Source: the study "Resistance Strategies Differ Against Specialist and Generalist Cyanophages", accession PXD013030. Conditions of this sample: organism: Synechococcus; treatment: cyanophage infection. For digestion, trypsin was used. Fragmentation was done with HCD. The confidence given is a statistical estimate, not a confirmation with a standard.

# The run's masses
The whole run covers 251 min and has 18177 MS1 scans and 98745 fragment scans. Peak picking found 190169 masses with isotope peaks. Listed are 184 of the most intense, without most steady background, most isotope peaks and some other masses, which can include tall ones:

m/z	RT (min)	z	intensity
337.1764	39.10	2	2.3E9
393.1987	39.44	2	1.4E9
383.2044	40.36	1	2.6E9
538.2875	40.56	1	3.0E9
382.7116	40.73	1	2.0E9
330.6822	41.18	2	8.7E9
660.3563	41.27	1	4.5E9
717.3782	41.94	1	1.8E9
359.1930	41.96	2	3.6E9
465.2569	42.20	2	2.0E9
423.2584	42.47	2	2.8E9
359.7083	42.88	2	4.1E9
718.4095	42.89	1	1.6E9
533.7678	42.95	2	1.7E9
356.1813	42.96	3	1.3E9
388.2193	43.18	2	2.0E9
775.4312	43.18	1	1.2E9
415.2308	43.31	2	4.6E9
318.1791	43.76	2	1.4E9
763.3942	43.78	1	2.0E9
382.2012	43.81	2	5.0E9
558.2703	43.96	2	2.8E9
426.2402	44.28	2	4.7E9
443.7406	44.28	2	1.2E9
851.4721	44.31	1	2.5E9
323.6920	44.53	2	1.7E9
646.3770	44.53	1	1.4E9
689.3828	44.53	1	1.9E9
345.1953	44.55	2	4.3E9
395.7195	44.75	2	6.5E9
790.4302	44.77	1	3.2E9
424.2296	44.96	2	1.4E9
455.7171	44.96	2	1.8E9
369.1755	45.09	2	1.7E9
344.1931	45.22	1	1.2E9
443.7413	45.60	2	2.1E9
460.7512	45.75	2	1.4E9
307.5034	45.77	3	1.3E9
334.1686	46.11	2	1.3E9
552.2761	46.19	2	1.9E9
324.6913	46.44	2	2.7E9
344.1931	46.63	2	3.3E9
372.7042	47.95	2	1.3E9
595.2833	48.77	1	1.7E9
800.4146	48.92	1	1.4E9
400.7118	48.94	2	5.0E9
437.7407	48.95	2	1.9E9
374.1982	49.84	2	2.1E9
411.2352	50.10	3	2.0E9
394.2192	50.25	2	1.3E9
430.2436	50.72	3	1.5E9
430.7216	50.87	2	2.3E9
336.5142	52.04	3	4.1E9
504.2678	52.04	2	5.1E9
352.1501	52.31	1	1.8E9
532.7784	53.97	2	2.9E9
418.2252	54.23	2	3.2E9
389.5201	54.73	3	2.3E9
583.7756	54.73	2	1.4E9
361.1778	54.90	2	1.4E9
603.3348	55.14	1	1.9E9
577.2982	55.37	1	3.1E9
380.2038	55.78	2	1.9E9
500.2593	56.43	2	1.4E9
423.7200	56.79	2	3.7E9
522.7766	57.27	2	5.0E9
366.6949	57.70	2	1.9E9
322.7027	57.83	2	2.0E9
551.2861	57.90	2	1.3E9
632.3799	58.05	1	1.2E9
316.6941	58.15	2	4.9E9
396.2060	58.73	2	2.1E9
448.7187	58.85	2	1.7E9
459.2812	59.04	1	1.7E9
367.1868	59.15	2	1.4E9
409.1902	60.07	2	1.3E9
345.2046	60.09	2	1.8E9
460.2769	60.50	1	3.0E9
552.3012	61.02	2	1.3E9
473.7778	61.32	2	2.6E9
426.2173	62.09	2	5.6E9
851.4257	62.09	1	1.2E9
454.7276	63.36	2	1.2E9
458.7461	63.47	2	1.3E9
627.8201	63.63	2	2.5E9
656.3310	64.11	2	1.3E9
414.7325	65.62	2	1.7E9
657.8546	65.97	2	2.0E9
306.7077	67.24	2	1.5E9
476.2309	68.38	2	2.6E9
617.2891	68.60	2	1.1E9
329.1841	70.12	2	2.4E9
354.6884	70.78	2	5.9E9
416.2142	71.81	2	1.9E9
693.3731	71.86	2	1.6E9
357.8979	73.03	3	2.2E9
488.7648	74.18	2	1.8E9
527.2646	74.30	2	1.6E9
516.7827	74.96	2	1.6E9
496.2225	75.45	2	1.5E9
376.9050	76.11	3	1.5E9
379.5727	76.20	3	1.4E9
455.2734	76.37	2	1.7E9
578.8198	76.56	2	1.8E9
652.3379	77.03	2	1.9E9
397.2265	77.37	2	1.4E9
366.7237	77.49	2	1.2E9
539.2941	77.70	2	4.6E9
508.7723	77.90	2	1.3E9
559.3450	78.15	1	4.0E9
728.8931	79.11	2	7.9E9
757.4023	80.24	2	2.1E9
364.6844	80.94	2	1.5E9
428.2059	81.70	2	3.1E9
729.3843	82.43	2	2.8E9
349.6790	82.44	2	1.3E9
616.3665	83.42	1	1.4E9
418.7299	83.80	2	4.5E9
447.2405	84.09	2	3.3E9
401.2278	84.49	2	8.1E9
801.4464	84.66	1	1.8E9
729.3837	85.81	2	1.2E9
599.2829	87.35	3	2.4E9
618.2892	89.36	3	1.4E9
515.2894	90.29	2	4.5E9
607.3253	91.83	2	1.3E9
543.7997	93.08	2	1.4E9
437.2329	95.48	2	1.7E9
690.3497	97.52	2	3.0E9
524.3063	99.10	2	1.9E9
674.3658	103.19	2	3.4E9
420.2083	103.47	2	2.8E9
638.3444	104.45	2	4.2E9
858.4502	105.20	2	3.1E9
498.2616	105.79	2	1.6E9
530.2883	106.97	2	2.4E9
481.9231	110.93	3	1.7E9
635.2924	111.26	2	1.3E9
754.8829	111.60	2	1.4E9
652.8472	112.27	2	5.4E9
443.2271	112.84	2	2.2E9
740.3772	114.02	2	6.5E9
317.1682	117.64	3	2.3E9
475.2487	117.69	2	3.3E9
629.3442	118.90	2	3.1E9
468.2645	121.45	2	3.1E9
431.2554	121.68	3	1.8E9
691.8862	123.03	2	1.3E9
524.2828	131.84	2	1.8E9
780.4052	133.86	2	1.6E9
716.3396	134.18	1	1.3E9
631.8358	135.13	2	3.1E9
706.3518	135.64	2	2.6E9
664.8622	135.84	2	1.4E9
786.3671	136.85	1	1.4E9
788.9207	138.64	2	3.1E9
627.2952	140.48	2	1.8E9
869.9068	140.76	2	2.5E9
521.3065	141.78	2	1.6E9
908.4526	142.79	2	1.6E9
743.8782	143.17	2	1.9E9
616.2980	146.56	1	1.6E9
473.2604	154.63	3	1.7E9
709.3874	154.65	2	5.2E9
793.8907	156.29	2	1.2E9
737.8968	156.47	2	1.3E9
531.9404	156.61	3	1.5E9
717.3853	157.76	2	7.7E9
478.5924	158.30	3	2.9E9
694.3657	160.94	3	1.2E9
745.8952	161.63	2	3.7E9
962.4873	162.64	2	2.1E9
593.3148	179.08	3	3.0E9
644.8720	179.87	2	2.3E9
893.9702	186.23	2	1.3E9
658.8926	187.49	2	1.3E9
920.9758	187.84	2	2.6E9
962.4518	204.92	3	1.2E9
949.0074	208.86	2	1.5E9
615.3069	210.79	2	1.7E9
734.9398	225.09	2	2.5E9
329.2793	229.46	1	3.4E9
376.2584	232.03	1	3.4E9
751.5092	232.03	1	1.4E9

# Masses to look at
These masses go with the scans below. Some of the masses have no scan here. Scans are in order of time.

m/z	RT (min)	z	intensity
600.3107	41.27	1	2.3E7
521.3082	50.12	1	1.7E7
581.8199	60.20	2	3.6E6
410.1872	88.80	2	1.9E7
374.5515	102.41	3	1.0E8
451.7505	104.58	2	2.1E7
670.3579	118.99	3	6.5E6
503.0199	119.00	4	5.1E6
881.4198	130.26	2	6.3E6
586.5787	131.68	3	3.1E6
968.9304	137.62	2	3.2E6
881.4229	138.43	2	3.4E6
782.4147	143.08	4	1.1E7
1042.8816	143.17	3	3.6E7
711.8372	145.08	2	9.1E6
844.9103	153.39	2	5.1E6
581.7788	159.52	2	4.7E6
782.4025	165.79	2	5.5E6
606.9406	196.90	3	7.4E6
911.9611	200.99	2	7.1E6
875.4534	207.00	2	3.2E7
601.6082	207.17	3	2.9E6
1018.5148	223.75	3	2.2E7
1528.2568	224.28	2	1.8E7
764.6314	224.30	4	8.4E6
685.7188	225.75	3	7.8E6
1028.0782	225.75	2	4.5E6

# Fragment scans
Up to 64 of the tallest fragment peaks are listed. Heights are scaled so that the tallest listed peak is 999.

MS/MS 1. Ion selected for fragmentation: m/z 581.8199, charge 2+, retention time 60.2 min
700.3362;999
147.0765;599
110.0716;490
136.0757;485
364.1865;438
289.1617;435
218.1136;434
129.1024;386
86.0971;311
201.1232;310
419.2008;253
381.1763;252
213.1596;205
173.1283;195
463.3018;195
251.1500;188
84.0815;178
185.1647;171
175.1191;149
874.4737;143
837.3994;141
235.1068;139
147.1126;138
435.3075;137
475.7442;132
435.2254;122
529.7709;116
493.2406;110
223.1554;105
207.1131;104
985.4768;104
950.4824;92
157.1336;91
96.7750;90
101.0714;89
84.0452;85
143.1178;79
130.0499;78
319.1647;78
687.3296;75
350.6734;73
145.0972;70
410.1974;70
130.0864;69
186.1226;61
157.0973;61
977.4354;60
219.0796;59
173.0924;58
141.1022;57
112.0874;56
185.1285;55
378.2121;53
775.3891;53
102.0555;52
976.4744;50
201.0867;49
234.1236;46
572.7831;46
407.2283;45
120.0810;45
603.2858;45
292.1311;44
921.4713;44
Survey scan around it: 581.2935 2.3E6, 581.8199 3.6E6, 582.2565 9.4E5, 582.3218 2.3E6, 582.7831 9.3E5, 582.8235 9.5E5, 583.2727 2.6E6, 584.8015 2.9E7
Peak assignments: imm. Q-NH3 = 84.0452 | imm. L/I = 86.0971 | imm. Q = 101.0714 | imm. H = 110.0716 | imm. R-NH3 = 112.0874 | y1 = 175.1191 | a2 = 185.1647 | b2 = 213.1596 | y2 = 289.1617 | y6^2+ = 350.6734 | y7-H2O^2+ = 410.1974 | y7^2+ = 419.2008 | a4 = 435.3075 | b4 = 463.3018 | y8^2+ = 475.7442 | y5 = 603.2858 | y6 = 700.3362 | y7 = 837.3994 | b8 = 874.4737 | y8 = 950.4824
Match: LVLHPQADNR
Estimated probability: 99%

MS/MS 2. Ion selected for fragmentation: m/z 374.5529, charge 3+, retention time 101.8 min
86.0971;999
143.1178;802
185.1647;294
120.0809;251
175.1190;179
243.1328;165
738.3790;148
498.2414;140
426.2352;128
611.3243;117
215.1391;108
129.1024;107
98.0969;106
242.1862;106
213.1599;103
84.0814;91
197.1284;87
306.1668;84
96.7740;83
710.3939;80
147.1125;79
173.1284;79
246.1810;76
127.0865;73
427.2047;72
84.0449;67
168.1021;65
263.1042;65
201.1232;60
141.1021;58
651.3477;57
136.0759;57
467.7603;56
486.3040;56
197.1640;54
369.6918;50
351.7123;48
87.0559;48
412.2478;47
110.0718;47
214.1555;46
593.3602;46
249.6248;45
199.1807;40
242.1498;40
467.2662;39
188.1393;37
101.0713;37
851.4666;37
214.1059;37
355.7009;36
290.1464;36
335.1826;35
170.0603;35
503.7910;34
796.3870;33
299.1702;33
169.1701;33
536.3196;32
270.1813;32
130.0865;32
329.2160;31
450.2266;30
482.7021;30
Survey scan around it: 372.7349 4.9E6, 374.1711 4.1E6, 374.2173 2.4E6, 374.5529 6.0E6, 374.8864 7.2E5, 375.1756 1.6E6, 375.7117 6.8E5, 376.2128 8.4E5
Peak assignments: imm. Q-NH3 = 84.0449 | imm. L/I = 86.0971 | imm. Q = 101.0713 | imm. H = 110.0718 | a1 = 143.1178 | y1 = 175.1190 | internal-LV-CO = 185.1647 | internal-LV = 213.1599 | y3^2+ = 214.1059 | internal-QL-CO = 214.1555 | internal-QL = 242.1498 | y4^2+ = 249.6248 | y2 = 290.1464 | b2 = 299.1702 | y5^2+ = 306.1668 | y6^2+ = 355.7009 | y3 = 427.2047 | y8-H2O^2+ = 467.2662 | y8-NH3^2+ = 467.7603 | y4 = 498.2414 | y5 = 611.3243 | y6 = 710.3939
Match: [Carbamidomethyl]-LQLVLAHDR
Estimated probability: 70%

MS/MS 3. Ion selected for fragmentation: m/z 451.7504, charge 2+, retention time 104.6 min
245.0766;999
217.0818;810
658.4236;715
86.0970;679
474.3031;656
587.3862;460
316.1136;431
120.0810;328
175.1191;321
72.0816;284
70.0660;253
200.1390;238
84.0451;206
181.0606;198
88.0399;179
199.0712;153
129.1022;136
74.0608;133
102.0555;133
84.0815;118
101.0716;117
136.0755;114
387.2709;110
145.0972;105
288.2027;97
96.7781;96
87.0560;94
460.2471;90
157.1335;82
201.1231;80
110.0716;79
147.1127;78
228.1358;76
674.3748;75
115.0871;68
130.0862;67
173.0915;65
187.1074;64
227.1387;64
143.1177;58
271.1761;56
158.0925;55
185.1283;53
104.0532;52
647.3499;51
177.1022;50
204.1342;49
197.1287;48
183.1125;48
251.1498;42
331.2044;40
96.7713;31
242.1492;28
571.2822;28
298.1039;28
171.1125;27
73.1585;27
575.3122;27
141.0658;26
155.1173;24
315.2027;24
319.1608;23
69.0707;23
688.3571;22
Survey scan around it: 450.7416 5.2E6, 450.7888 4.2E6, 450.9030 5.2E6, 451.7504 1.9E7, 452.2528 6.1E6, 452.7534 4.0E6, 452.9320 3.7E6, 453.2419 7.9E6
Peak assignments: imm. V = 72.0816 | imm. E-H2O = 84.0451 | imm. L/I = 86.0970 | a1 = 88.0399 | imm. E = 102.0555 | internal-AL-CO = 157.1335 | y1-NH3 = 158.0925 | y1 = 175.1191 | internal-LS-H2O = 183.1125 | internal-AL = 185.1283 | internal-SV = 187.1074 | internal-LS = 201.1231 | a2 = 217.0818 | b2 = 245.0766 | y2-NH3 = 271.1761 | y2 = 288.2027 | b3-H2O = 298.1039 | b3 = 316.1136 | y3 = 387.2709 | y4 = 474.3031 | y5 = 587.3862 | y6 = 658.4236
Match: DEALSVIR
Estimated probability: 99%

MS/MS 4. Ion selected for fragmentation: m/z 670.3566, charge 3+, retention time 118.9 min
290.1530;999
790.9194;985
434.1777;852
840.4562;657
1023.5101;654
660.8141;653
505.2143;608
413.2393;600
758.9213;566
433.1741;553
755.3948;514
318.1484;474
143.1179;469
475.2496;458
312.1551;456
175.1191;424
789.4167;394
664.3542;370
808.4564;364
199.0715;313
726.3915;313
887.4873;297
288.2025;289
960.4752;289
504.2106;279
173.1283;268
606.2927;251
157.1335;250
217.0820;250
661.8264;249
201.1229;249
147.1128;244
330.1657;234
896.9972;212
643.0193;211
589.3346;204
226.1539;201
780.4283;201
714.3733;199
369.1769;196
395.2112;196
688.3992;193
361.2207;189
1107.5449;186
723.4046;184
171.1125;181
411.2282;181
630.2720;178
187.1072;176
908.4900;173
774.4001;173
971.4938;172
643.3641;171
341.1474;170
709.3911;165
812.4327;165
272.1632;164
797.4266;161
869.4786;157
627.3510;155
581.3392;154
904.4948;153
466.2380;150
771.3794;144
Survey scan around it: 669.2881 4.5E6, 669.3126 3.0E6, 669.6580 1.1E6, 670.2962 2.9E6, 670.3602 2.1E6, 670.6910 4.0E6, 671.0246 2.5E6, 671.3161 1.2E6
Peak assignments: y1 = 175.1191 | b2-H2O = 199.0715 | b2 = 217.0820 | b3-H2O = 312.1551 | b3 = 330.1657 | y3 = 361.2207 | b4-H2O = 411.2282 | y5 = 589.3346 | precursor-H2O^3+ = 664.3542 | y13-CH4SO^2+ = 723.4046 | y6 = 726.3915 | y13^2+ = 755.3948 | y14-CH4SO^2+ = 758.9213 | y14^2+ = 790.9194 | y7 = 797.4266 | y15-CH4SO^2+ = 808.4564 | y15^2+ = 840.4562 | y16^2+ = 896.9972
Match: ESLVAARPQM[Oxidation]IAHLDSVR
Estimated probability: 99%

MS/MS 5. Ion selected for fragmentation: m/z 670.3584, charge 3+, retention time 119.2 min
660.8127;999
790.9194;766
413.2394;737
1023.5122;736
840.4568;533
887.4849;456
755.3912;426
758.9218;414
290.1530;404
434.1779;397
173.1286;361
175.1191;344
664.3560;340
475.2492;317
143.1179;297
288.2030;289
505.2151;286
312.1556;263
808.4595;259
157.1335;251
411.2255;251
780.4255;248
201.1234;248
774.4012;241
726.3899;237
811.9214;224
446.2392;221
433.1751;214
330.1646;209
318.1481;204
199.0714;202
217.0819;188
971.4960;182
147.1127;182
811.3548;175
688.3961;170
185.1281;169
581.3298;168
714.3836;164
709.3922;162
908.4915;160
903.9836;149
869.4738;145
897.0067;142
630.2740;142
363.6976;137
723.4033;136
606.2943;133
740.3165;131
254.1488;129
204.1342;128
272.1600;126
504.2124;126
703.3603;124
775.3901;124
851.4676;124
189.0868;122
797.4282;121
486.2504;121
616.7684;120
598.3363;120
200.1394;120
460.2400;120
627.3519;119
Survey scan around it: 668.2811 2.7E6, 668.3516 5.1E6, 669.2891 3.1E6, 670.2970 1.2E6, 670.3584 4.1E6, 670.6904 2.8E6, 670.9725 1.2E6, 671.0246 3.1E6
Same precursor as scan 4 and at about the same time. The peaks in common include scan 4's b3, y1, y6, y7, y13^2+, y14^2+, y15^2+ and y16^2+.
Peak assignments: y1 = 175.1191 | a2 = 189.0868 | b2-H2O = 199.0714 | b2 = 217.0819 | b3-H2O = 312.1556 | b3 = 330.1646 | y6^2+ = 363.6976 | b4-H2O = 411.2255 | y16^3+ = 598.3363 | precursor-H2O^3+ = 664.3560 | b7-H2O = 709.3922 | y13-CH4SO^2+ = 723.4033 | y6 = 726.3899 | y13^2+ = 755.3912 | y14-CH4SO^2+ = 758.9218 | y14^2+ = 790.9194 | y7 = 797.4282 | y15-CH4SO^2+ = 808.4595 | y15^2+ = 840.4568 | y16^2+ = 897.0067
Match: ESLVAARPQM[Oxidation]IAHLDSVR
Estimated probability: 90%

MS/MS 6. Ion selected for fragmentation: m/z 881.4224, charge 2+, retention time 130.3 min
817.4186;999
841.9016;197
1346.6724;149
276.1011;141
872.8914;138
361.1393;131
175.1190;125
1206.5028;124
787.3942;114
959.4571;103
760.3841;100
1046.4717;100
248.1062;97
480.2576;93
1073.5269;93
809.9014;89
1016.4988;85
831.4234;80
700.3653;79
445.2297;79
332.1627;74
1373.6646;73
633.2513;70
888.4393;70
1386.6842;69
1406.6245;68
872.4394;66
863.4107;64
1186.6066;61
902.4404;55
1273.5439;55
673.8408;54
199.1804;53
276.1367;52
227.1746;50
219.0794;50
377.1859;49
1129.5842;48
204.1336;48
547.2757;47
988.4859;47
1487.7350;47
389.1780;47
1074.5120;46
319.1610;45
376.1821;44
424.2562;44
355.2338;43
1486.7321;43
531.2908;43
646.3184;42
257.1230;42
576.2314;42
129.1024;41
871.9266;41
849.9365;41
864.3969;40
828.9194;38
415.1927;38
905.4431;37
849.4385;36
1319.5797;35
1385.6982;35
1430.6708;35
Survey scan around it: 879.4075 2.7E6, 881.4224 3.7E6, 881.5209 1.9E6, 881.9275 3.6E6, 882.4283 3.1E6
Peak assignments: y1-H2O = 129.1024 | y2 = 204.1336 | a2 = 248.1062 | internal-NAA = 257.1230 | b2 = 276.1011 | y3 = 319.1610 | b3 = 389.1780 | y5 = 547.2757 | b5 = 633.2513 | y8 = 760.3841 | y9 = 831.4234 | precursor-NH3^2+ = 872.8914 | y10 = 902.4404 | y11 = 1016.4988 | y12 = 1129.5842 | y14 = 1373.6646 | y15 = 1486.7321 | y15 13C = 1487.7350
Match: [Carbamidomethyl]-M[Oxidation]AIDEINAAGGVEVDGK
Estimated probability: 70%

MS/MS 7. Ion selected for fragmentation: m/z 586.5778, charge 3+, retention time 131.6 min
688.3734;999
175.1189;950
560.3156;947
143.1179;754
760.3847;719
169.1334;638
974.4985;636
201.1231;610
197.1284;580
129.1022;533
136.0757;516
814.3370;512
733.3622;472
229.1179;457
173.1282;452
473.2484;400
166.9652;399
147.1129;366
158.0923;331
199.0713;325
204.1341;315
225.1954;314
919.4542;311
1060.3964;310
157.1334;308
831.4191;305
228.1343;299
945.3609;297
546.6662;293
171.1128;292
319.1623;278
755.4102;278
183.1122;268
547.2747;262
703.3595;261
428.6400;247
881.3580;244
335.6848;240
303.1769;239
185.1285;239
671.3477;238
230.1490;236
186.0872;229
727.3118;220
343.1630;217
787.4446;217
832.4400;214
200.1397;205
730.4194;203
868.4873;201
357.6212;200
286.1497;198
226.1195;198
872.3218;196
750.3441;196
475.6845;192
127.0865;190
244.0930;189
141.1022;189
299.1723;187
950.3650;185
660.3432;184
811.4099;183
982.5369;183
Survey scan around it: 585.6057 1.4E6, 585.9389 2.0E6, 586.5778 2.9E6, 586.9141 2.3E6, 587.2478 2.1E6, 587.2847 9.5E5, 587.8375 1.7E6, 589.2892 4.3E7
Peak assignments: y1-H2O = 129.1022 | y1 = 147.1129 | y2 = 204.1341 | y3 = 319.1623 | y5 = 547.2747 | y7 = 703.3595 | y8 = 760.3847 | y9 = 831.4191
Match: M[Oxidation]AIDEINAAGGVEVDGK with an iron(III) ion in place of three protons (+52.911 Da); the site is not settled
Estimated probability: 40%

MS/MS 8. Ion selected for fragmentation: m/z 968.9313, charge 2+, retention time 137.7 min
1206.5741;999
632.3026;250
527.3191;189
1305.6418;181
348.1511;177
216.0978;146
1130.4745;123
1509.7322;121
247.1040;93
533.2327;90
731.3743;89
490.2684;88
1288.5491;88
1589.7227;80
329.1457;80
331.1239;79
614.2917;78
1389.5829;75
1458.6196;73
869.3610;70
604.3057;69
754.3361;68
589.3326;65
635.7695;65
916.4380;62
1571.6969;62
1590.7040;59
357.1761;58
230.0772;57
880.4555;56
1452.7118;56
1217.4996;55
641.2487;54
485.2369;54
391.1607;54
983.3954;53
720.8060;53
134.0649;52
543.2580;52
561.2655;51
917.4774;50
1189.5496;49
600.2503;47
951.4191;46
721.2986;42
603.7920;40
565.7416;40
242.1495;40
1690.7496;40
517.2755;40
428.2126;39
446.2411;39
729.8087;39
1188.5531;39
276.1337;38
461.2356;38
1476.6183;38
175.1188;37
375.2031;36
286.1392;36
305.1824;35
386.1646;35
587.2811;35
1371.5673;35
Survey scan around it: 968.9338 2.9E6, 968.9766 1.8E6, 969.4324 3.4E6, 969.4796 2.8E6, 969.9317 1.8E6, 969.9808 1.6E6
Peak assignments: y2-NH3 = 230.0772 | y2 = 247.1040 | y3-NH3 = 331.1239 | y3 = 348.1511 | y4 = 461.2356 | b10^2+ = 565.7416 | b11-H2O^2+ = 600.2503 | b12-H2O^2+ = 635.7695 | b6 = 641.2487 | b14-H2O^2+ = 729.8087 | b7 = 754.3361 | b8 = 869.3610 | b9 = 983.3954 | b10 = 1130.4745 | b11 = 1217.4996 | b12 = 1288.5491 | b13-H2O = 1371.5673 | b13 = 1389.5829 | b14-H2O = 1458.6196 | b14 = 1476.6183 | b15-H2O = 1571.6969 | b15 = 1589.7227 | b16 = 1690.7496
Match: HTDATDIDNFSATSITNN
Estimated probability: 99%

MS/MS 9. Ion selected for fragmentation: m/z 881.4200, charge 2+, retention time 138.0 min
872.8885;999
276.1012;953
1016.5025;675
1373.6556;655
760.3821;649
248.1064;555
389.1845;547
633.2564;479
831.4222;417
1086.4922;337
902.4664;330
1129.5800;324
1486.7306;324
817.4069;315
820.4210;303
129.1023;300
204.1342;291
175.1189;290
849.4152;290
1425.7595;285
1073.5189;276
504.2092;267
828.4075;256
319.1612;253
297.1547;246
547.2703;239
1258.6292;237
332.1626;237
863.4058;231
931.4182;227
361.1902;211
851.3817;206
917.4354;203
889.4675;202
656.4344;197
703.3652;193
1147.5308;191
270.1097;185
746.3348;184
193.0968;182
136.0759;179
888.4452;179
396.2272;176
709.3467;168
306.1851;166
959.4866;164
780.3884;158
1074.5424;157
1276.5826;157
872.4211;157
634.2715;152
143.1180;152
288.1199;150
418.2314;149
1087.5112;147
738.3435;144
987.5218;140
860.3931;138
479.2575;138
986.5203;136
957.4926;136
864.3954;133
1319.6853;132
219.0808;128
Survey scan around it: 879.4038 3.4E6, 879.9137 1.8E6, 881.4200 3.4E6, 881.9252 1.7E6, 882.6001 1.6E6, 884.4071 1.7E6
Peak assignments: y1-H2O = 129.1023 | y2 = 204.1342 | a2 = 248.1064 | b2 = 276.1012 | y3 = 319.1612 | a3 = 361.1902 | b3 = 389.1845 | y4 = 418.2314 | b4 = 504.2092 | y5 = 547.2703 | b5 = 633.2564 | y7 = 703.3652 | b6 = 746.3348 | y8 = 760.3821 | y9 = 831.4222 | precursor-CH4SO^2+ = 849.4152 | b7 = 860.3931 | precursor-H2O^2+ = 872.4211 | y10 = 902.4664 | b8 = 931.4182 | y11 = 1016.5025 | y12 = 1129.5800 | y13 = 1258.6292 | y14 = 1373.6556 | y15 = 1486.7306
Match: [Carbamidomethyl]-M[Oxidation]AIDEINAAGGVEVDGK
Estimated probability: 70%

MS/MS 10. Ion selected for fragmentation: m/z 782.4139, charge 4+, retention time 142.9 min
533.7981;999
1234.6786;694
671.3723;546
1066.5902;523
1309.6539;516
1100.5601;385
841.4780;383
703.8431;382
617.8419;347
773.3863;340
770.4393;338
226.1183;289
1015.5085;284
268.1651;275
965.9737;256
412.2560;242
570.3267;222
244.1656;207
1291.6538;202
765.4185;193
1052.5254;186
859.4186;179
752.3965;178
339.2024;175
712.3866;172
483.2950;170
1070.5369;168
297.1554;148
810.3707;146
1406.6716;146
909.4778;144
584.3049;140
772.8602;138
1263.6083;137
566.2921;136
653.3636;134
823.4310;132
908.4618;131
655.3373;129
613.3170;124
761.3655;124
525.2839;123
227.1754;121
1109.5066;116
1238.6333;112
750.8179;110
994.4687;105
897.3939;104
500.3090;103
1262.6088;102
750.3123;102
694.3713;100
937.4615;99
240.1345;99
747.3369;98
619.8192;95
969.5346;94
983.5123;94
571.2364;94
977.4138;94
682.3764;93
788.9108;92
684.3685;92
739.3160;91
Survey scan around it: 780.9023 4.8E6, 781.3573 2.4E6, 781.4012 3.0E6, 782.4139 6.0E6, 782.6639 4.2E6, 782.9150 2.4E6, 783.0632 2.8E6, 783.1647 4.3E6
Peak assignments: internal-PQ = 226.1183 | b2 = 227.1754 | internal-PAA = 240.1345 | y2 = 244.1656 | internal-APV = 268.1651 | internal-APQ = 297.1554 | internal-AAPV = 339.2024 | y4 = 412.2560 | y5 = 483.2950 | b5 = 500.3090 | y11-NH3^2+ = 525.2839 | y11^2+ = 533.7981 | y6 = 570.3267 | internal-PAGEES = 571.2364 | internal-PQAVTS = 584.3049 | y13^2+ = 617.8419 | y14^2+ = 653.3636 | y7 = 671.3723 | y8 = 770.4393 | y9 = 841.4780 | y10 = 969.5346 | b10 = 983.5123 | b11-H2O = 1052.5254 | y11 = 1066.5902 | b11 = 1070.5369 | y13 = 1234.6786 | b13 = 1238.6333 | b14-H2O = 1291.6538 | b14 = 1309.6539
Match: ILSVSPAGEESPAAPVAASSAPAPQAVTSAPAPK
Estimated probability: 99%

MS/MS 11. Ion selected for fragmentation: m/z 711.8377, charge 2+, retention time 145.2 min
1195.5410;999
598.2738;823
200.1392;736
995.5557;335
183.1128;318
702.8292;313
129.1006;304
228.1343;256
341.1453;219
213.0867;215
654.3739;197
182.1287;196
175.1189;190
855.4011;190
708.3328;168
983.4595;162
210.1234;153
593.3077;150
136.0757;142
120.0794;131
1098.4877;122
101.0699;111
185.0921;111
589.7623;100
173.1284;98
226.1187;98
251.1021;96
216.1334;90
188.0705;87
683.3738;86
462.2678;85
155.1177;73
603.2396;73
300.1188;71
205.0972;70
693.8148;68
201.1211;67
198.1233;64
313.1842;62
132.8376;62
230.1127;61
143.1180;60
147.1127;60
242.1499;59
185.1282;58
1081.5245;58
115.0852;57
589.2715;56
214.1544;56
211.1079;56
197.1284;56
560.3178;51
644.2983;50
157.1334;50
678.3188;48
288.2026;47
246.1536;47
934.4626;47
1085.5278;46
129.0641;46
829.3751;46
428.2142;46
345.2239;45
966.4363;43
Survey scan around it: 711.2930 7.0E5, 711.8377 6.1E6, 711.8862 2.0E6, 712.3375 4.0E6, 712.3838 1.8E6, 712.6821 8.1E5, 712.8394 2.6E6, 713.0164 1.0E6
Peak assignments: a1 = 101.0699 | imm. F = 120.0794 | internal-SL-CO = 173.1284 | y1 = 175.1189 | internal-SL-H2O = 183.1128 | internal-PD-CO = 185.0921 | internal-VP = 197.1284 | a2 = 200.1392 | internal-SL = 201.1211 | b2-H2O = 210.1234 | b2-NH3 = 211.1079 | internal-PD = 213.0867 | b2 = 228.1343 | y2 = 288.2026 | internal-PDQ = 341.1453 | y4 = 462.2678 | y10-H2O^2+ = 589.2715 | y10-NH3^2+ = 589.7623 | y5 = 593.3077 | y10^2+ = 598.2738 | internal-PDQFD = 603.2396 | precursor-H2O^2+ = 702.8292 | y6 = 708.3328 | y7 = 855.4011 | y8-NH3 = 966.4363 | y8 = 983.4595 | y9 = 1098.4877 | y10 = 1195.5410
Match: QVPDQFDMSSLR
Estimated probability: 99%

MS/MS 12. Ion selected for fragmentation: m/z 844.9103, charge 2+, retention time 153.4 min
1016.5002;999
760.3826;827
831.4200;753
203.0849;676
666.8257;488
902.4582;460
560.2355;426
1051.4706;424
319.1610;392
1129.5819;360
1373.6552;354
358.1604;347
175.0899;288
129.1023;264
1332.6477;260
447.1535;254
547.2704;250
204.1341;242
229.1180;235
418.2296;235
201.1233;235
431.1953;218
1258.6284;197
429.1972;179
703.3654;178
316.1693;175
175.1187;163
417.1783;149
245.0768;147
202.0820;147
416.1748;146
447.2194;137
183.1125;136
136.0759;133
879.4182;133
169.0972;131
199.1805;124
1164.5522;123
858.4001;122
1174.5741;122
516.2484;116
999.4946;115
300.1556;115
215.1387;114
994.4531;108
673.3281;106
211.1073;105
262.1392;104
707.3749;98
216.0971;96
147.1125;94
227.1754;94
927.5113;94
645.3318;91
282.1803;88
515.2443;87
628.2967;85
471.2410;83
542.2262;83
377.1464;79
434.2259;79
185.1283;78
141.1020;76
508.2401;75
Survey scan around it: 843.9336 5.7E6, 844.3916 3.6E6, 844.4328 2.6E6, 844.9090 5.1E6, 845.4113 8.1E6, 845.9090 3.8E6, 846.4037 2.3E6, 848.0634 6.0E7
Peak assignments: y1-H2O = 129.1023 | y1 = 147.1125 | a2 = 175.0899 | internal-AI = 185.1283 | internal-ID-CO = 201.1233 | b2 = 203.0849 | y2 = 204.1341 | internal-ID = 229.1180 | internal-DE = 245.0768 | internal-AID = 300.1556 | b3 = 316.1693 | y3 = 319.1610 | internal-IDE = 358.1604 | y4 = 418.2296 | internal-AIDE = 429.1972 | b4 = 431.1953 | internal-IDEI = 471.2410 | b5-H2O = 542.2262 | y5 = 547.2704 | b5 = 560.2355 | a6 = 645.3318 | b6 = 673.3281 | y7 = 703.3654 | y8 = 760.3826 | y9 = 831.4200 | b8 = 858.4001 | y10 = 902.4582 | y11 = 1016.5002 | y12 = 1129.5819 | y13 = 1258.6284 | y14 = 1373.6552
Match: MAIDEINAAGGVEVDGK
Estimated probability: 99%

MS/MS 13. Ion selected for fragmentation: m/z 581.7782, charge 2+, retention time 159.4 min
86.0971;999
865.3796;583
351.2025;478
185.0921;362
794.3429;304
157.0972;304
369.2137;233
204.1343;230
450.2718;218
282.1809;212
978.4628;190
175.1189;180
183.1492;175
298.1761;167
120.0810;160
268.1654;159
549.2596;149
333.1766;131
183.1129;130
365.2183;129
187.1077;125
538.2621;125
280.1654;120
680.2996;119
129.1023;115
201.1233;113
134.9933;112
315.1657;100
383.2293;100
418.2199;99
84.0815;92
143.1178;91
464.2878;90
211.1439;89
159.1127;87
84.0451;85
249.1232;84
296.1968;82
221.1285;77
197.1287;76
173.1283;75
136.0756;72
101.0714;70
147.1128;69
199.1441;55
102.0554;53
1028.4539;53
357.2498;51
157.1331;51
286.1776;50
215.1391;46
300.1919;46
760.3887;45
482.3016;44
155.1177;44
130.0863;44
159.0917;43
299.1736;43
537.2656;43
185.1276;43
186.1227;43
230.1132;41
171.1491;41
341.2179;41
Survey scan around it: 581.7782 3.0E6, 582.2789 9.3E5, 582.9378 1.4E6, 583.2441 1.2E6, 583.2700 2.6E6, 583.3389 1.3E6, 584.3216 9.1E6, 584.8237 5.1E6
Peak assignments: imm. L/I = 86.0971 | a2 = 157.0972 | internal-IA-CO = 157.1331 | imm. W = 159.0917 | y1 = 175.1189 | internal-PI-CO = 183.1492 | b2 = 185.0921 | internal-IA = 185.1276 | internal-PI = 211.1439 | b3-H2O = 280.1654 | internal-PIA = 282.1809 | b3 = 298.1761 | internal-IAN = 299.1736 | a4 = 341.2179 | b4-H2O = 351.2025 | b4 = 369.2137 | y3 = 418.2199 | y9^2+ = 538.2621 | y4 = 549.2596 | y5 = 680.2996 | y6 = 794.3429 | y7 = 865.3796 | y8 = 978.4628
Match: SPIANMMGWR
Estimated probability: 99%

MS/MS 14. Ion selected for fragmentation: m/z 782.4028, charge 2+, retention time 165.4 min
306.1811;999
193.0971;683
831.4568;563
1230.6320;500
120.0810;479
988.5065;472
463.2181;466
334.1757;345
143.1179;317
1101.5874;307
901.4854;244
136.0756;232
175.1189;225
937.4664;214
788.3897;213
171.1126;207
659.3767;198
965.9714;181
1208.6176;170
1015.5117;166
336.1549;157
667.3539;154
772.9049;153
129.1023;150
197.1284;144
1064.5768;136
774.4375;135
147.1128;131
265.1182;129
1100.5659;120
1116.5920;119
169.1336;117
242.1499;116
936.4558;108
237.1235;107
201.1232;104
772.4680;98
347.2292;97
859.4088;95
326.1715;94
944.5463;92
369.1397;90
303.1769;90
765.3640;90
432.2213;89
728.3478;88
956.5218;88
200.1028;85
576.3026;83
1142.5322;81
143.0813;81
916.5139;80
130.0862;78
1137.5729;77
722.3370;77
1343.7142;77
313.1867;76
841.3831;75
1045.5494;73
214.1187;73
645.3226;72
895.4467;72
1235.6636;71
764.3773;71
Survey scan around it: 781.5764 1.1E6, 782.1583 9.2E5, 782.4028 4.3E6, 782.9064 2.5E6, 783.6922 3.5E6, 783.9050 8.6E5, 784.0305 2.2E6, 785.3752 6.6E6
Peak assignments: imm. Y = 136.0756 | y1 = 175.1189 | a1 = 193.0971 | internal-LS = 201.1232 | y2 = 303.1769 | a2 = 306.1811 | b2 = 334.1757 | y3 = 432.2213 | b3 = 463.2181 | b4 = 576.3026 | b5-H2O = 645.3226 | y6 = 788.3897 | y8 = 988.5065 | b8-H2O = 1015.5117 | y9 = 1101.5874 | y10 = 1230.6320 | y11 = 1343.7142
Match: [Carbamidomethyl]-YLELSLEQVEQR
Estimated probability: 85%

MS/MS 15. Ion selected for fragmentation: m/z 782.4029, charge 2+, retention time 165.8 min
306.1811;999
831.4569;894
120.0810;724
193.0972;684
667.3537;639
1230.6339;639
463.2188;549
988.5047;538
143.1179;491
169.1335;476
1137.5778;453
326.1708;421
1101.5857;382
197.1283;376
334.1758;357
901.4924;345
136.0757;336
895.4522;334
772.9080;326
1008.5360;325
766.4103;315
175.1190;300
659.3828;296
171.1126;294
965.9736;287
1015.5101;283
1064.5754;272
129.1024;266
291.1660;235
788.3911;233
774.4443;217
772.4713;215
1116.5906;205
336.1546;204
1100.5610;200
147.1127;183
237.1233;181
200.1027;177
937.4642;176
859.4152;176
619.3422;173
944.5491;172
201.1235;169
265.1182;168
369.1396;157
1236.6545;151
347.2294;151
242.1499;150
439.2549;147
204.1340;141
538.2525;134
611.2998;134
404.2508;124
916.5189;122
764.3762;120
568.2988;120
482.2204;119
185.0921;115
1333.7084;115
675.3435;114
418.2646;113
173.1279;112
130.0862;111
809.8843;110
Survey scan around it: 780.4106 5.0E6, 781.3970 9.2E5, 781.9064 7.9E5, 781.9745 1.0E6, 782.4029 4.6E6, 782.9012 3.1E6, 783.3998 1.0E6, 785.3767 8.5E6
Peak assignments: imm. Y = 136.0757 | y1 = 175.1190 | a1 = 193.0972 | a2 = 306.1811 | b2 = 334.1758 | b3 = 463.2188 | y6 = 788.3911 | y8 = 988.5047 | b8-H2O = 1015.5101 | y9 = 1101.5857 | y10 = 1230.6339
Match: [Carbamidomethyl]-YLELSLEQVEQR
Estimated probability: 35%

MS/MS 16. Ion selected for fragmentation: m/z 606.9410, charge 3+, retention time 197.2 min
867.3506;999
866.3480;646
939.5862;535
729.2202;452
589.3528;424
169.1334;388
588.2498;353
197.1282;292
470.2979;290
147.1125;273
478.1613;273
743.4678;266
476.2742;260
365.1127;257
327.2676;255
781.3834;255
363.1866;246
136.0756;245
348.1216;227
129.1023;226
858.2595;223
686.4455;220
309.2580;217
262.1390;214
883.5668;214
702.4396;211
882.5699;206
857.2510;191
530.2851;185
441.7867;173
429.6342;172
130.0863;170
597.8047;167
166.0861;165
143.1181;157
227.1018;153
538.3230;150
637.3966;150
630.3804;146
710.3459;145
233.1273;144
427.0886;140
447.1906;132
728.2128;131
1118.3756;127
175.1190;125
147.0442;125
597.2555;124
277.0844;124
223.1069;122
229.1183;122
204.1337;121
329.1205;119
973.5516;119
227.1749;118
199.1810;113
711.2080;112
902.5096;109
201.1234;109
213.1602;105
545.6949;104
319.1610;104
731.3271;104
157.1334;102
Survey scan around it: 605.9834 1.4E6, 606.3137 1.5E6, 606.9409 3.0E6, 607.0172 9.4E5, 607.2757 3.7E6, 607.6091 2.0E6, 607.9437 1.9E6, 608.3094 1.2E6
Peak assignments: y1-H2O = 129.1023 | y1-NH3 = 130.0863 | imm. Y = 136.0756 | y1 = 147.1125 | y2 = 262.1390 | b2 = 277.0844 | b3 = 348.1216 | y3 = 363.1866 | b4 = 447.1906 | y4 = 476.2742 | y5 = 589.3528 | y6 = 702.4396 | b6 = 728.2128 | b7 = 857.2510
Match: M[Oxidation]EAVLDEPYILLTDK and an iron(III) ion in place of three protons (+52.911 Da), position not fixed by the fragments
Estimated probability: 90%

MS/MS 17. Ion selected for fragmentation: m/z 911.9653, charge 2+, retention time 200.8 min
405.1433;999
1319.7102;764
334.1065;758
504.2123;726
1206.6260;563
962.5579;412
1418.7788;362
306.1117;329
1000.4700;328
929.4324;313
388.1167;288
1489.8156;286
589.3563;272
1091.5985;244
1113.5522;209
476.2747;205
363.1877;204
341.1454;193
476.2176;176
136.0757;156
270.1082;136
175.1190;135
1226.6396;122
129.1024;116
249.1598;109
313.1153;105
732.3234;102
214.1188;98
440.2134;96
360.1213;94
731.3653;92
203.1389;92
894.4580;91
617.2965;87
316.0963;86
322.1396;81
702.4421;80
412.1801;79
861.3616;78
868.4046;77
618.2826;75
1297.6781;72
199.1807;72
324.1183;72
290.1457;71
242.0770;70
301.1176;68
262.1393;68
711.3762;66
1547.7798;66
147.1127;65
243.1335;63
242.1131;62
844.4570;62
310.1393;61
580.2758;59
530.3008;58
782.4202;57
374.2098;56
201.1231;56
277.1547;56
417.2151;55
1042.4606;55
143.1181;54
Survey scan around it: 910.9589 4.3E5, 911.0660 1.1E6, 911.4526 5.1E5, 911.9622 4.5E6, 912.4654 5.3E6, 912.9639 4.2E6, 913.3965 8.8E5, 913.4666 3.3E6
Peak assignments: y1-H2O = 129.1024 | imm. Y = 136.0757 | y1 = 147.1127 | internal-YI-CO = 249.1598 | y2 = 262.1393 | b2-CH4SO = 270.1082 | internal-YI = 277.1547 | a2 = 306.1117 | b2-H2O = 316.0963 | b2 = 334.1065 | b3-CH4SO = 341.1454 | y3 = 363.1877 | internal-PYI = 374.2098 | b3 = 405.1433 | b4-CH4SO = 440.2134 | a4 = 476.2176 | y4 = 476.2747 | b4 = 504.2123 | y5 = 589.3563 | b5 = 617.2965 | y6 = 702.4421 | b6 = 732.3234 | b7 = 861.3616 | y8 = 962.5579 | y9 = 1091.5985 | y10 = 1206.6260 | y11 = 1319.7102 | y12 = 1418.7788 | y13 = 1489.8156
Match: [Carbamidomethyl]-M[Oxidation]EAVLDEPYILLTDK
Estimated probability: 45%
Other contenders: M[Oxidation]E[Carbamidomethyl]AVLDEPYILLTDK, probability 30%

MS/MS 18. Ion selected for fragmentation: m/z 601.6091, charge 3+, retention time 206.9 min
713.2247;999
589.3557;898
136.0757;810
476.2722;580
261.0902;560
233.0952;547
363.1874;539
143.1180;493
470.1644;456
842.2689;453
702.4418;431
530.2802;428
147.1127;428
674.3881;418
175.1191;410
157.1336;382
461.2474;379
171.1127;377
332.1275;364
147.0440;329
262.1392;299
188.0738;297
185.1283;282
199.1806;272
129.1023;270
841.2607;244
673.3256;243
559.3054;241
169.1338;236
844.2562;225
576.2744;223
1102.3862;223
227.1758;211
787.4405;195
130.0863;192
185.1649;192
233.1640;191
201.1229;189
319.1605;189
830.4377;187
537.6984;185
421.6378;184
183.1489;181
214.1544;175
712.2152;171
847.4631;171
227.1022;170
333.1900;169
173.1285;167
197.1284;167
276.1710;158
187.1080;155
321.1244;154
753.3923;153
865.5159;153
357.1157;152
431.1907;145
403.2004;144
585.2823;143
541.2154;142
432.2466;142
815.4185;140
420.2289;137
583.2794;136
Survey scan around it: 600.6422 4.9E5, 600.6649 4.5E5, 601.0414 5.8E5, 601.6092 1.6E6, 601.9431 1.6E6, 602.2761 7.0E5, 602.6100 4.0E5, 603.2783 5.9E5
Compared with scan 16, this peptide measures about 16.00 Da lighter. The peaks in common include that scan's y1, y2, y3, y4, y5 and y6. Moved by the same mass: scan 16's b2 to 261.0902, b3 to 332.1275, b6 to 712.2152, b7 to 841.2607.
Peak assignments: y1-H2O = 129.1023 | y1-NH3 = 130.0863 | imm. Y = 136.0757 | y1 = 147.1127 | a2 = 233.0952 | b2 = 261.0902 | y2 = 262.1392 | b3 = 332.1275 | y3 = 363.1874 | y4 = 476.2722 | y5 = 589.3557 | y6 = 702.4418 | b6 = 712.2152 | b7 = 841.2607
Match: MEAVLDEPYILLTDK + an iron(III) ion in place of three protons (+52.911 Da) (site open)
Estimated probability: 90%

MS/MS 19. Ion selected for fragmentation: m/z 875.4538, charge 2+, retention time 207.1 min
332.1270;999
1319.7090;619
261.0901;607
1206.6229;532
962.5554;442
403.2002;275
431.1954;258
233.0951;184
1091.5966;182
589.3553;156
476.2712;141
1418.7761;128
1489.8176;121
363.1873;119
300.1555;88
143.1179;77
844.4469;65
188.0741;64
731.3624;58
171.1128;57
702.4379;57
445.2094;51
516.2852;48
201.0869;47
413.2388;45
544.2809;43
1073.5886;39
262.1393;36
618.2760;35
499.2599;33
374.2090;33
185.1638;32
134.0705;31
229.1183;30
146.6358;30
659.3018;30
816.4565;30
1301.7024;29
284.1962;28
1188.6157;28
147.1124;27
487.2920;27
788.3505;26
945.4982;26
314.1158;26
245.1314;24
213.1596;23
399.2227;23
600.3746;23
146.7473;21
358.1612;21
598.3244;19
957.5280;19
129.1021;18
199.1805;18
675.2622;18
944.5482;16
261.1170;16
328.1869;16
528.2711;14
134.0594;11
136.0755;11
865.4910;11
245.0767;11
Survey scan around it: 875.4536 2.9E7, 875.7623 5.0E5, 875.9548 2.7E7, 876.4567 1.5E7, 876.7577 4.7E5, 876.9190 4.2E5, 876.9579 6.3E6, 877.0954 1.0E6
Against scan 18, this peptide measures about 52.91 Da lighter. Recurring here: that scan's b2, b3, y1, y2, y3, y4, y5 and y6. Moved by the same mass: that scan's b6 to 659.3018, b7 to 788.3505.
Peak assignments: y1-H2O = 129.1021 | imm. Y = 136.0755 | internal-AV-CO = 143.1179 | y1 = 147.1124 | internal-AV = 171.1128 | internal-VL-CO = 185.1638 | internal-EA = 201.0869 | internal-VL = 213.1596 | internal-LD = 229.1183 | a2 = 233.0951 | internal-DE = 245.0767 | b2 = 261.0901 | y2 = 262.1393 | internal-AVL = 284.1962 | internal-EAV = 300.1555 | b3-H2O = 314.1158 | internal-VLD = 328.1869 | b3 = 332.1270 | internal-LDE = 358.1612 | y3 = 363.1873 | internal-PYI = 374.2090 | internal-AVLD = 399.2227 | a4 = 403.2002 | internal-EAVL = 413.2388 | b4 = 431.1954 | y4 = 476.2712 | internal-PYIL = 487.2920 | a5 = 516.2852 | b5 = 544.2809 | y5 = 589.3553 | internal-PYILL = 600.3746 | b6 = 659.3018 | y6 = 702.4379 | b7 = 788.3505 | y8-H2O = 944.5482 | y8 = 962.5554 | y9-H2O = 1073.5886 | y9 = 1091.5966 | y10-H2O = 1188.6157 | y10 = 1206.6229 | y11-H2O = 1301.7024 | y11 = 1319.7090 | y12 = 1418.7761 | y13 = 1489.8176
Match: MEAVLDEPYILLTDK
Estimated probability: 99%

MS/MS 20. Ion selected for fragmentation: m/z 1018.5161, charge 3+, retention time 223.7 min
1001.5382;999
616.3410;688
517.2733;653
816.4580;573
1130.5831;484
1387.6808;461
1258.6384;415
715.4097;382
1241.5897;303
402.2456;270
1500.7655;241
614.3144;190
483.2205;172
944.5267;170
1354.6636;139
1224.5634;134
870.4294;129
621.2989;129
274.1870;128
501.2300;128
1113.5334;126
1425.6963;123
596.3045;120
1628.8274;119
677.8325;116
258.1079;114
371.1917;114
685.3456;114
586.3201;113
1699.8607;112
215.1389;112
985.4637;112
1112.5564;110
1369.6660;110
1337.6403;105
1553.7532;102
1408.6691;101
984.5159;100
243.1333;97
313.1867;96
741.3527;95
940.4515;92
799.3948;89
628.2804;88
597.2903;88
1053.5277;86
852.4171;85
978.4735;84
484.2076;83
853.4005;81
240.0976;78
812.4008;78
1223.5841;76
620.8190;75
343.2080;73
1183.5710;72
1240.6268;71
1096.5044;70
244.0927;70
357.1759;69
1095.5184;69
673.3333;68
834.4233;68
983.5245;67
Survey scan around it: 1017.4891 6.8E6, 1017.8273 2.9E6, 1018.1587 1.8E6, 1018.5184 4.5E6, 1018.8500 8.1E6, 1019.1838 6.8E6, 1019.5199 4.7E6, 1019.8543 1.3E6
Peak assignments: a2 = 215.1389 | internal-EQ-H2O = 240.0976 | b2 = 243.1333 | internal-DQ = 244.0927 | internal-EQ = 258.1079 | y2 = 274.1870 | internal-QLA = 313.1867 | internal-QLE = 371.1917 | y3 = 402.2456 | b5-H2O = 483.2205 | b5-NH3 = 484.2076 | b5 = 501.2300 | y4 = 517.2733 | a6 = 586.3201 | b6-H2O = 596.3045 | b6-NH3 = 597.2903 | b6 = 614.3144 | y5 = 616.3410 | y11-H2O^2+ = 620.8190 | b7 = 685.3456 | y6 = 715.4097 | b8 = 799.3948 | y7 = 816.4580 | b9-H2O = 852.4171 | b9-NH3 = 853.4005 | b9 = 870.4294 | y9-H2O = 983.5245 | y9-NH3 = 984.5159 | b10 = 985.4637 | y9 = 1001.5382 | y10 = 1130.5831 | y11-H2O = 1240.6268 | y11 = 1258.6384 | b13-NH3 = 1337.6403 | b13 = 1354.6636 | y12-H2O = 1369.6660 | y12 = 1387.6808 | b14-NH3 = 1408.6691 | b14 = 1425.6963 | y13 = 1500.7655 | b15 = 1553.7532 | y14 = 1628.8274 | y15 = 1699.8607
Match: EISNGIANADQQLAQLEQEGQTVVDQVR
Estimated probability: 90%

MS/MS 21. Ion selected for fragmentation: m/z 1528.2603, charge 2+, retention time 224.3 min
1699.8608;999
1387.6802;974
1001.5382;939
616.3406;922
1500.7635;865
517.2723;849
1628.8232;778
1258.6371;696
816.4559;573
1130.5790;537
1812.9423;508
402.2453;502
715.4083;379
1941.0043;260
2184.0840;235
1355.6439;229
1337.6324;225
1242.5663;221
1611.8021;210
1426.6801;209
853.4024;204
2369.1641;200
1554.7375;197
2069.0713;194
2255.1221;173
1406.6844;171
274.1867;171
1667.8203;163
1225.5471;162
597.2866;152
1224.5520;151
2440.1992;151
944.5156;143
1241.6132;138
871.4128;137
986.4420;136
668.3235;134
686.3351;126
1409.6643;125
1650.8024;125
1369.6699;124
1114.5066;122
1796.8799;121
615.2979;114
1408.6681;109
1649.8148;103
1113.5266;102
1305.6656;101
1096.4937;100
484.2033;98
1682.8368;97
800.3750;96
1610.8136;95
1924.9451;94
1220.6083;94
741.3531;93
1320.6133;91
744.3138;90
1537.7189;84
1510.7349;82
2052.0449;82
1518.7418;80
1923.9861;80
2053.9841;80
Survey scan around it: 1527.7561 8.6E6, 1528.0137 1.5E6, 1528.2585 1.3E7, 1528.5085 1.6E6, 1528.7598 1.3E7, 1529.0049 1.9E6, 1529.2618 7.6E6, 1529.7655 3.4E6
Peak assignments: y2 = 274.1867 | y3 = 402.2453 | b5-H2O = 484.2033 | y4 = 517.2723 | b6-H2O = 597.2866 | b6 = 615.2979 | y5 = 616.3406 | b7-H2O = 668.3235 | b7 = 686.3351 | y6 = 715.4083 | b8 = 800.3750 | y7 = 816.4559 | b9-H2O = 853.4024 | b9 = 871.4128 | y8 = 944.5156 | b10 = 986.4420 | y9 = 1001.5382 | b11-H2O = 1096.4937 | b11 = 1114.5066 | y10 = 1130.5790 | y22^2+ = 1220.6083 | b12-H2O = 1224.5520 | b12-H2O 13C = 1225.5471 | y11-NH3 = 1241.6132 | b12 = 1242.5663 | y11 = 1258.6371 | y24^2+ = 1305.6656 | b13-H2O = 1337.6324 | b13 = 1355.6439 | y12-H2O = 1369.6699 | y12 = 1387.6802 | y26^2+ = 1406.6844 | b14-H2O = 1408.6681 | b14-NH3 = 1409.6643 | b14 = 1426.6801 | y13 = 1500.7635 | precursor-H2O^2+ = 1518.7418 | b15-NH3 = 1537.7189 | b15 = 1554.7375 | y14-H2O = 1610.8136 | y14-NH3 = 1611.8021 | y14 = 1628.8232 | b16-H2O = 1649.8148 | b16-NH3 = 1650.8024 | b16 = 1667.8203 | y15-NH3 = 1682.8368 | y15 = 1699.8608 | b17 = 1796.8799 | y16 = 1812.9423 | y17-NH3 = 1923.9861 | y17 = 1941.0043 | y18-NH3 = 2052.0449 | y18 = 2069.0713 | y19 = 2184.0840 | y20 = 2255.1221 | y21 = 2369.1641 | y22 = 2440.1992
Match: EISN[Deamidated]GIANADQQLAQLEQEGQTVVDQVR selected as M+1
Estimated probability: 90%

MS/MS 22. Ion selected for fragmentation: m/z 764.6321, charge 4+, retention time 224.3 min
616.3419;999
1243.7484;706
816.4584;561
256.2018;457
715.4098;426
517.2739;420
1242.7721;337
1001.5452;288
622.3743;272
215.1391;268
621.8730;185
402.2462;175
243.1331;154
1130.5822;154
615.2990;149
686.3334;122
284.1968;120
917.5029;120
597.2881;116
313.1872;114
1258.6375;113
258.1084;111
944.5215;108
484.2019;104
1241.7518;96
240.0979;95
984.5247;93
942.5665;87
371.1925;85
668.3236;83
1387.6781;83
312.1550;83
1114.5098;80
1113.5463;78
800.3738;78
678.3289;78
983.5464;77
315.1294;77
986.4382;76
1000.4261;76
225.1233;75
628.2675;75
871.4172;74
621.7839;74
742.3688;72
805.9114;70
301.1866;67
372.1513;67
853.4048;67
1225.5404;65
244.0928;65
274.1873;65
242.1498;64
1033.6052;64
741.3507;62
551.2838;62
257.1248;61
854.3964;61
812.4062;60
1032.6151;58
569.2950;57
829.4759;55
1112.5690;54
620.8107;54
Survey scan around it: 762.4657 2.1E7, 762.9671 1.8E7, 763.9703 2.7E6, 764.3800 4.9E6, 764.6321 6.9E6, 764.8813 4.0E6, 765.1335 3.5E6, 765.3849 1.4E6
Peak assignments: a2 = 215.1391 | b2-H2O = 225.1233 | internal-EQ-H2O = 240.0979 | internal-QL = 242.1498 | b2 = 243.1331 | internal-DQ = 244.0928 | internal-QQ = 257.1248 | internal-EQ = 258.1084 | y2 = 274.1873 | b3-H2O = 312.1550 | internal-QLA = 313.1872 | internal-ADQ = 315.1294 | internal-QLE = 371.1925 | internal-DQQ = 372.1513 | y3 = 402.2462 | b5-H2O = 484.2019 | y4 = 517.2739 | b6-H2O = 597.2881 | b6 = 615.2990 | y5 = 616.3419 | b7-H2O = 668.3236 | b7 = 686.3334 | y6 = 715.4098 | y13-NH3^2+ = 742.3688 | b8 = 800.3738 | y14-H2O^2+ = 805.9114 | y7 = 816.4584 | b9-H2O = 853.4048 | b9-NH3 = 854.3964 | b9 = 871.4172 | y8 = 944.5215 | b10 = 986.4382 | y9 = 1001.5452 | y10-H2O = 1112.5690 | y10-NH3 = 1113.5463 | b11 = 1114.5098 | y10 = 1130.5822 | b12-NH3 = 1225.5404 | y11 = 1258.6375 | y12 = 1387.6781
Match: EISN[Deamidated]GIANADQQLAQLEQEGQTVVDQVR selected as M+1
Estimated probability: 90%

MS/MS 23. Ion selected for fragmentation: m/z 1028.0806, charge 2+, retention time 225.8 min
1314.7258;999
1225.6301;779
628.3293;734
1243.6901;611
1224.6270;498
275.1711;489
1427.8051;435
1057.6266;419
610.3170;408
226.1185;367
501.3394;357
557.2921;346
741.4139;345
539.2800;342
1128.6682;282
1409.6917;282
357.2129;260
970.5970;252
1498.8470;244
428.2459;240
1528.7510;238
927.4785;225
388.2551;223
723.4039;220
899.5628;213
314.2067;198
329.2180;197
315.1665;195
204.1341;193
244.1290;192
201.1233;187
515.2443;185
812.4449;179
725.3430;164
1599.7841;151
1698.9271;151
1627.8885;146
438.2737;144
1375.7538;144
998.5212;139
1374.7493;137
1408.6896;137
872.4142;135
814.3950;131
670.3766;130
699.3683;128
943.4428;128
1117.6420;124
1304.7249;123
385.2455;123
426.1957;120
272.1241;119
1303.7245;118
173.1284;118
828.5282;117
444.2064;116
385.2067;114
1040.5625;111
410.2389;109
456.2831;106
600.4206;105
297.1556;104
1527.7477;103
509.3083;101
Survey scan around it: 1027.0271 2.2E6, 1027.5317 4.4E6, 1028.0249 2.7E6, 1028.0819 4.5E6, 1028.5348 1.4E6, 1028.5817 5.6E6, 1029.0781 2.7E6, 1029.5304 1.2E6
Peak assignments: y2 = 204.1341 | b3-H2O = 226.1185 | b3 = 244.1290 | internal-AEA = 272.1241 | y3 = 275.1711 | a4 = 329.2180 | b4 = 357.2129 | internal-AIAE = 385.2067 | y4 = 388.2551 | b5-H2O = 410.2389 | b5 = 428.2459 | y5 = 501.3394 | b6-H2O = 539.2800 | b6 = 557.2921 | b7-H2O = 610.3170 | b7 = 628.3293 | b8-H2O = 723.4039 | b8 = 741.4139 | b9 = 812.4449 | y9 = 899.5628 | b10 = 927.4785 | y10 = 970.5970 | b11 = 998.5212 | y11 = 1057.6266 | y12 = 1128.6682 | y13 = 1243.6901 | y14 = 1314.7258 | y15 = 1427.8051 | y16 = 1498.8470 | y17 = 1627.8885 | y18 = 1698.9271
Match: ATAIAEAIADASAADLVLIAGK
Estimated probability: 90%

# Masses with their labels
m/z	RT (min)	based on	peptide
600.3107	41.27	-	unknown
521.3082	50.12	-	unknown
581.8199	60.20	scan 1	LVLHPQADNR
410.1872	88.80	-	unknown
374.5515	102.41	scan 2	[Carbamidomethyl]-LQLVLAHDR (uncertain)
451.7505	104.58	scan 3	DEALSVIR
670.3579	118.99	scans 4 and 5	ESLVAARPQM[Oxidation]IAHLDSVR
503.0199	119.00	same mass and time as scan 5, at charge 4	ESLVAARPQM[Oxidation]IAHLDSVR
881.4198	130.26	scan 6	[Carbamidomethyl]-M[Oxidation]AIDEINAAGGVEVDGK (uncertain)
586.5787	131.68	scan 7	M[Oxidation]AIDEINAAGGVEVDGK, carrying an iron(III) ion in place of three protons (+52.911 Da) at an undetermined site (only a guess)
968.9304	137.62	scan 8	HTDATDIDNFSATSITNN
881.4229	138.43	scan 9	[Carbamidomethyl]-M[Oxidation]AIDEINAAGGVEVDGK (uncertain)
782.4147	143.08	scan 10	ILSVSPAGEESPAAPVAASSAPAPQAVTSAPAPK
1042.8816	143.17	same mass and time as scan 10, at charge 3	ILSVSPAGEESPAAPVAASSAPAPQAVTSAPAPK
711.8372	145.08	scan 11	QVPDQFDMSSLR
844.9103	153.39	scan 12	MAIDEINAAGGVEVDGK
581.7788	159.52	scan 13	SPIANMMGWR
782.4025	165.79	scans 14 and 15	[Carbamidomethyl]-YLELSLEQVEQR
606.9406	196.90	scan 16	M[Oxidation]EAVLDEPYILLTDK and an iron(III) ion in place of three protons (+52.911 Da), position not fixed by the fragments
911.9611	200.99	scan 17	[Carbamidomethyl]-M[Oxidation]EAVLDEPYILLTDK (only a guess)
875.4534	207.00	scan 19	MEAVLDEPYILLTDK
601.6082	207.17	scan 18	MEAVLDEPYILLTDK + an iron(III) ion in place of three protons (+52.911 Da) (site open)
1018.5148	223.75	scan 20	EISNGIANADQQLAQLEQEGQTVVDQVR
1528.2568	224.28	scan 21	EISN[Deamidated]GIANADQQLAQLEQEGQTVVDQVR selected as M+1
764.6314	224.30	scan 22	EISN[Deamidated]GIANADQQLAQLEQEGQTVVDQVR selected as M+1
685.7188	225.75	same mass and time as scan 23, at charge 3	ATAIAEAIADASAADLVLIAGK
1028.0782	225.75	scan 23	ATAIAEAIADASAADLVLIAGK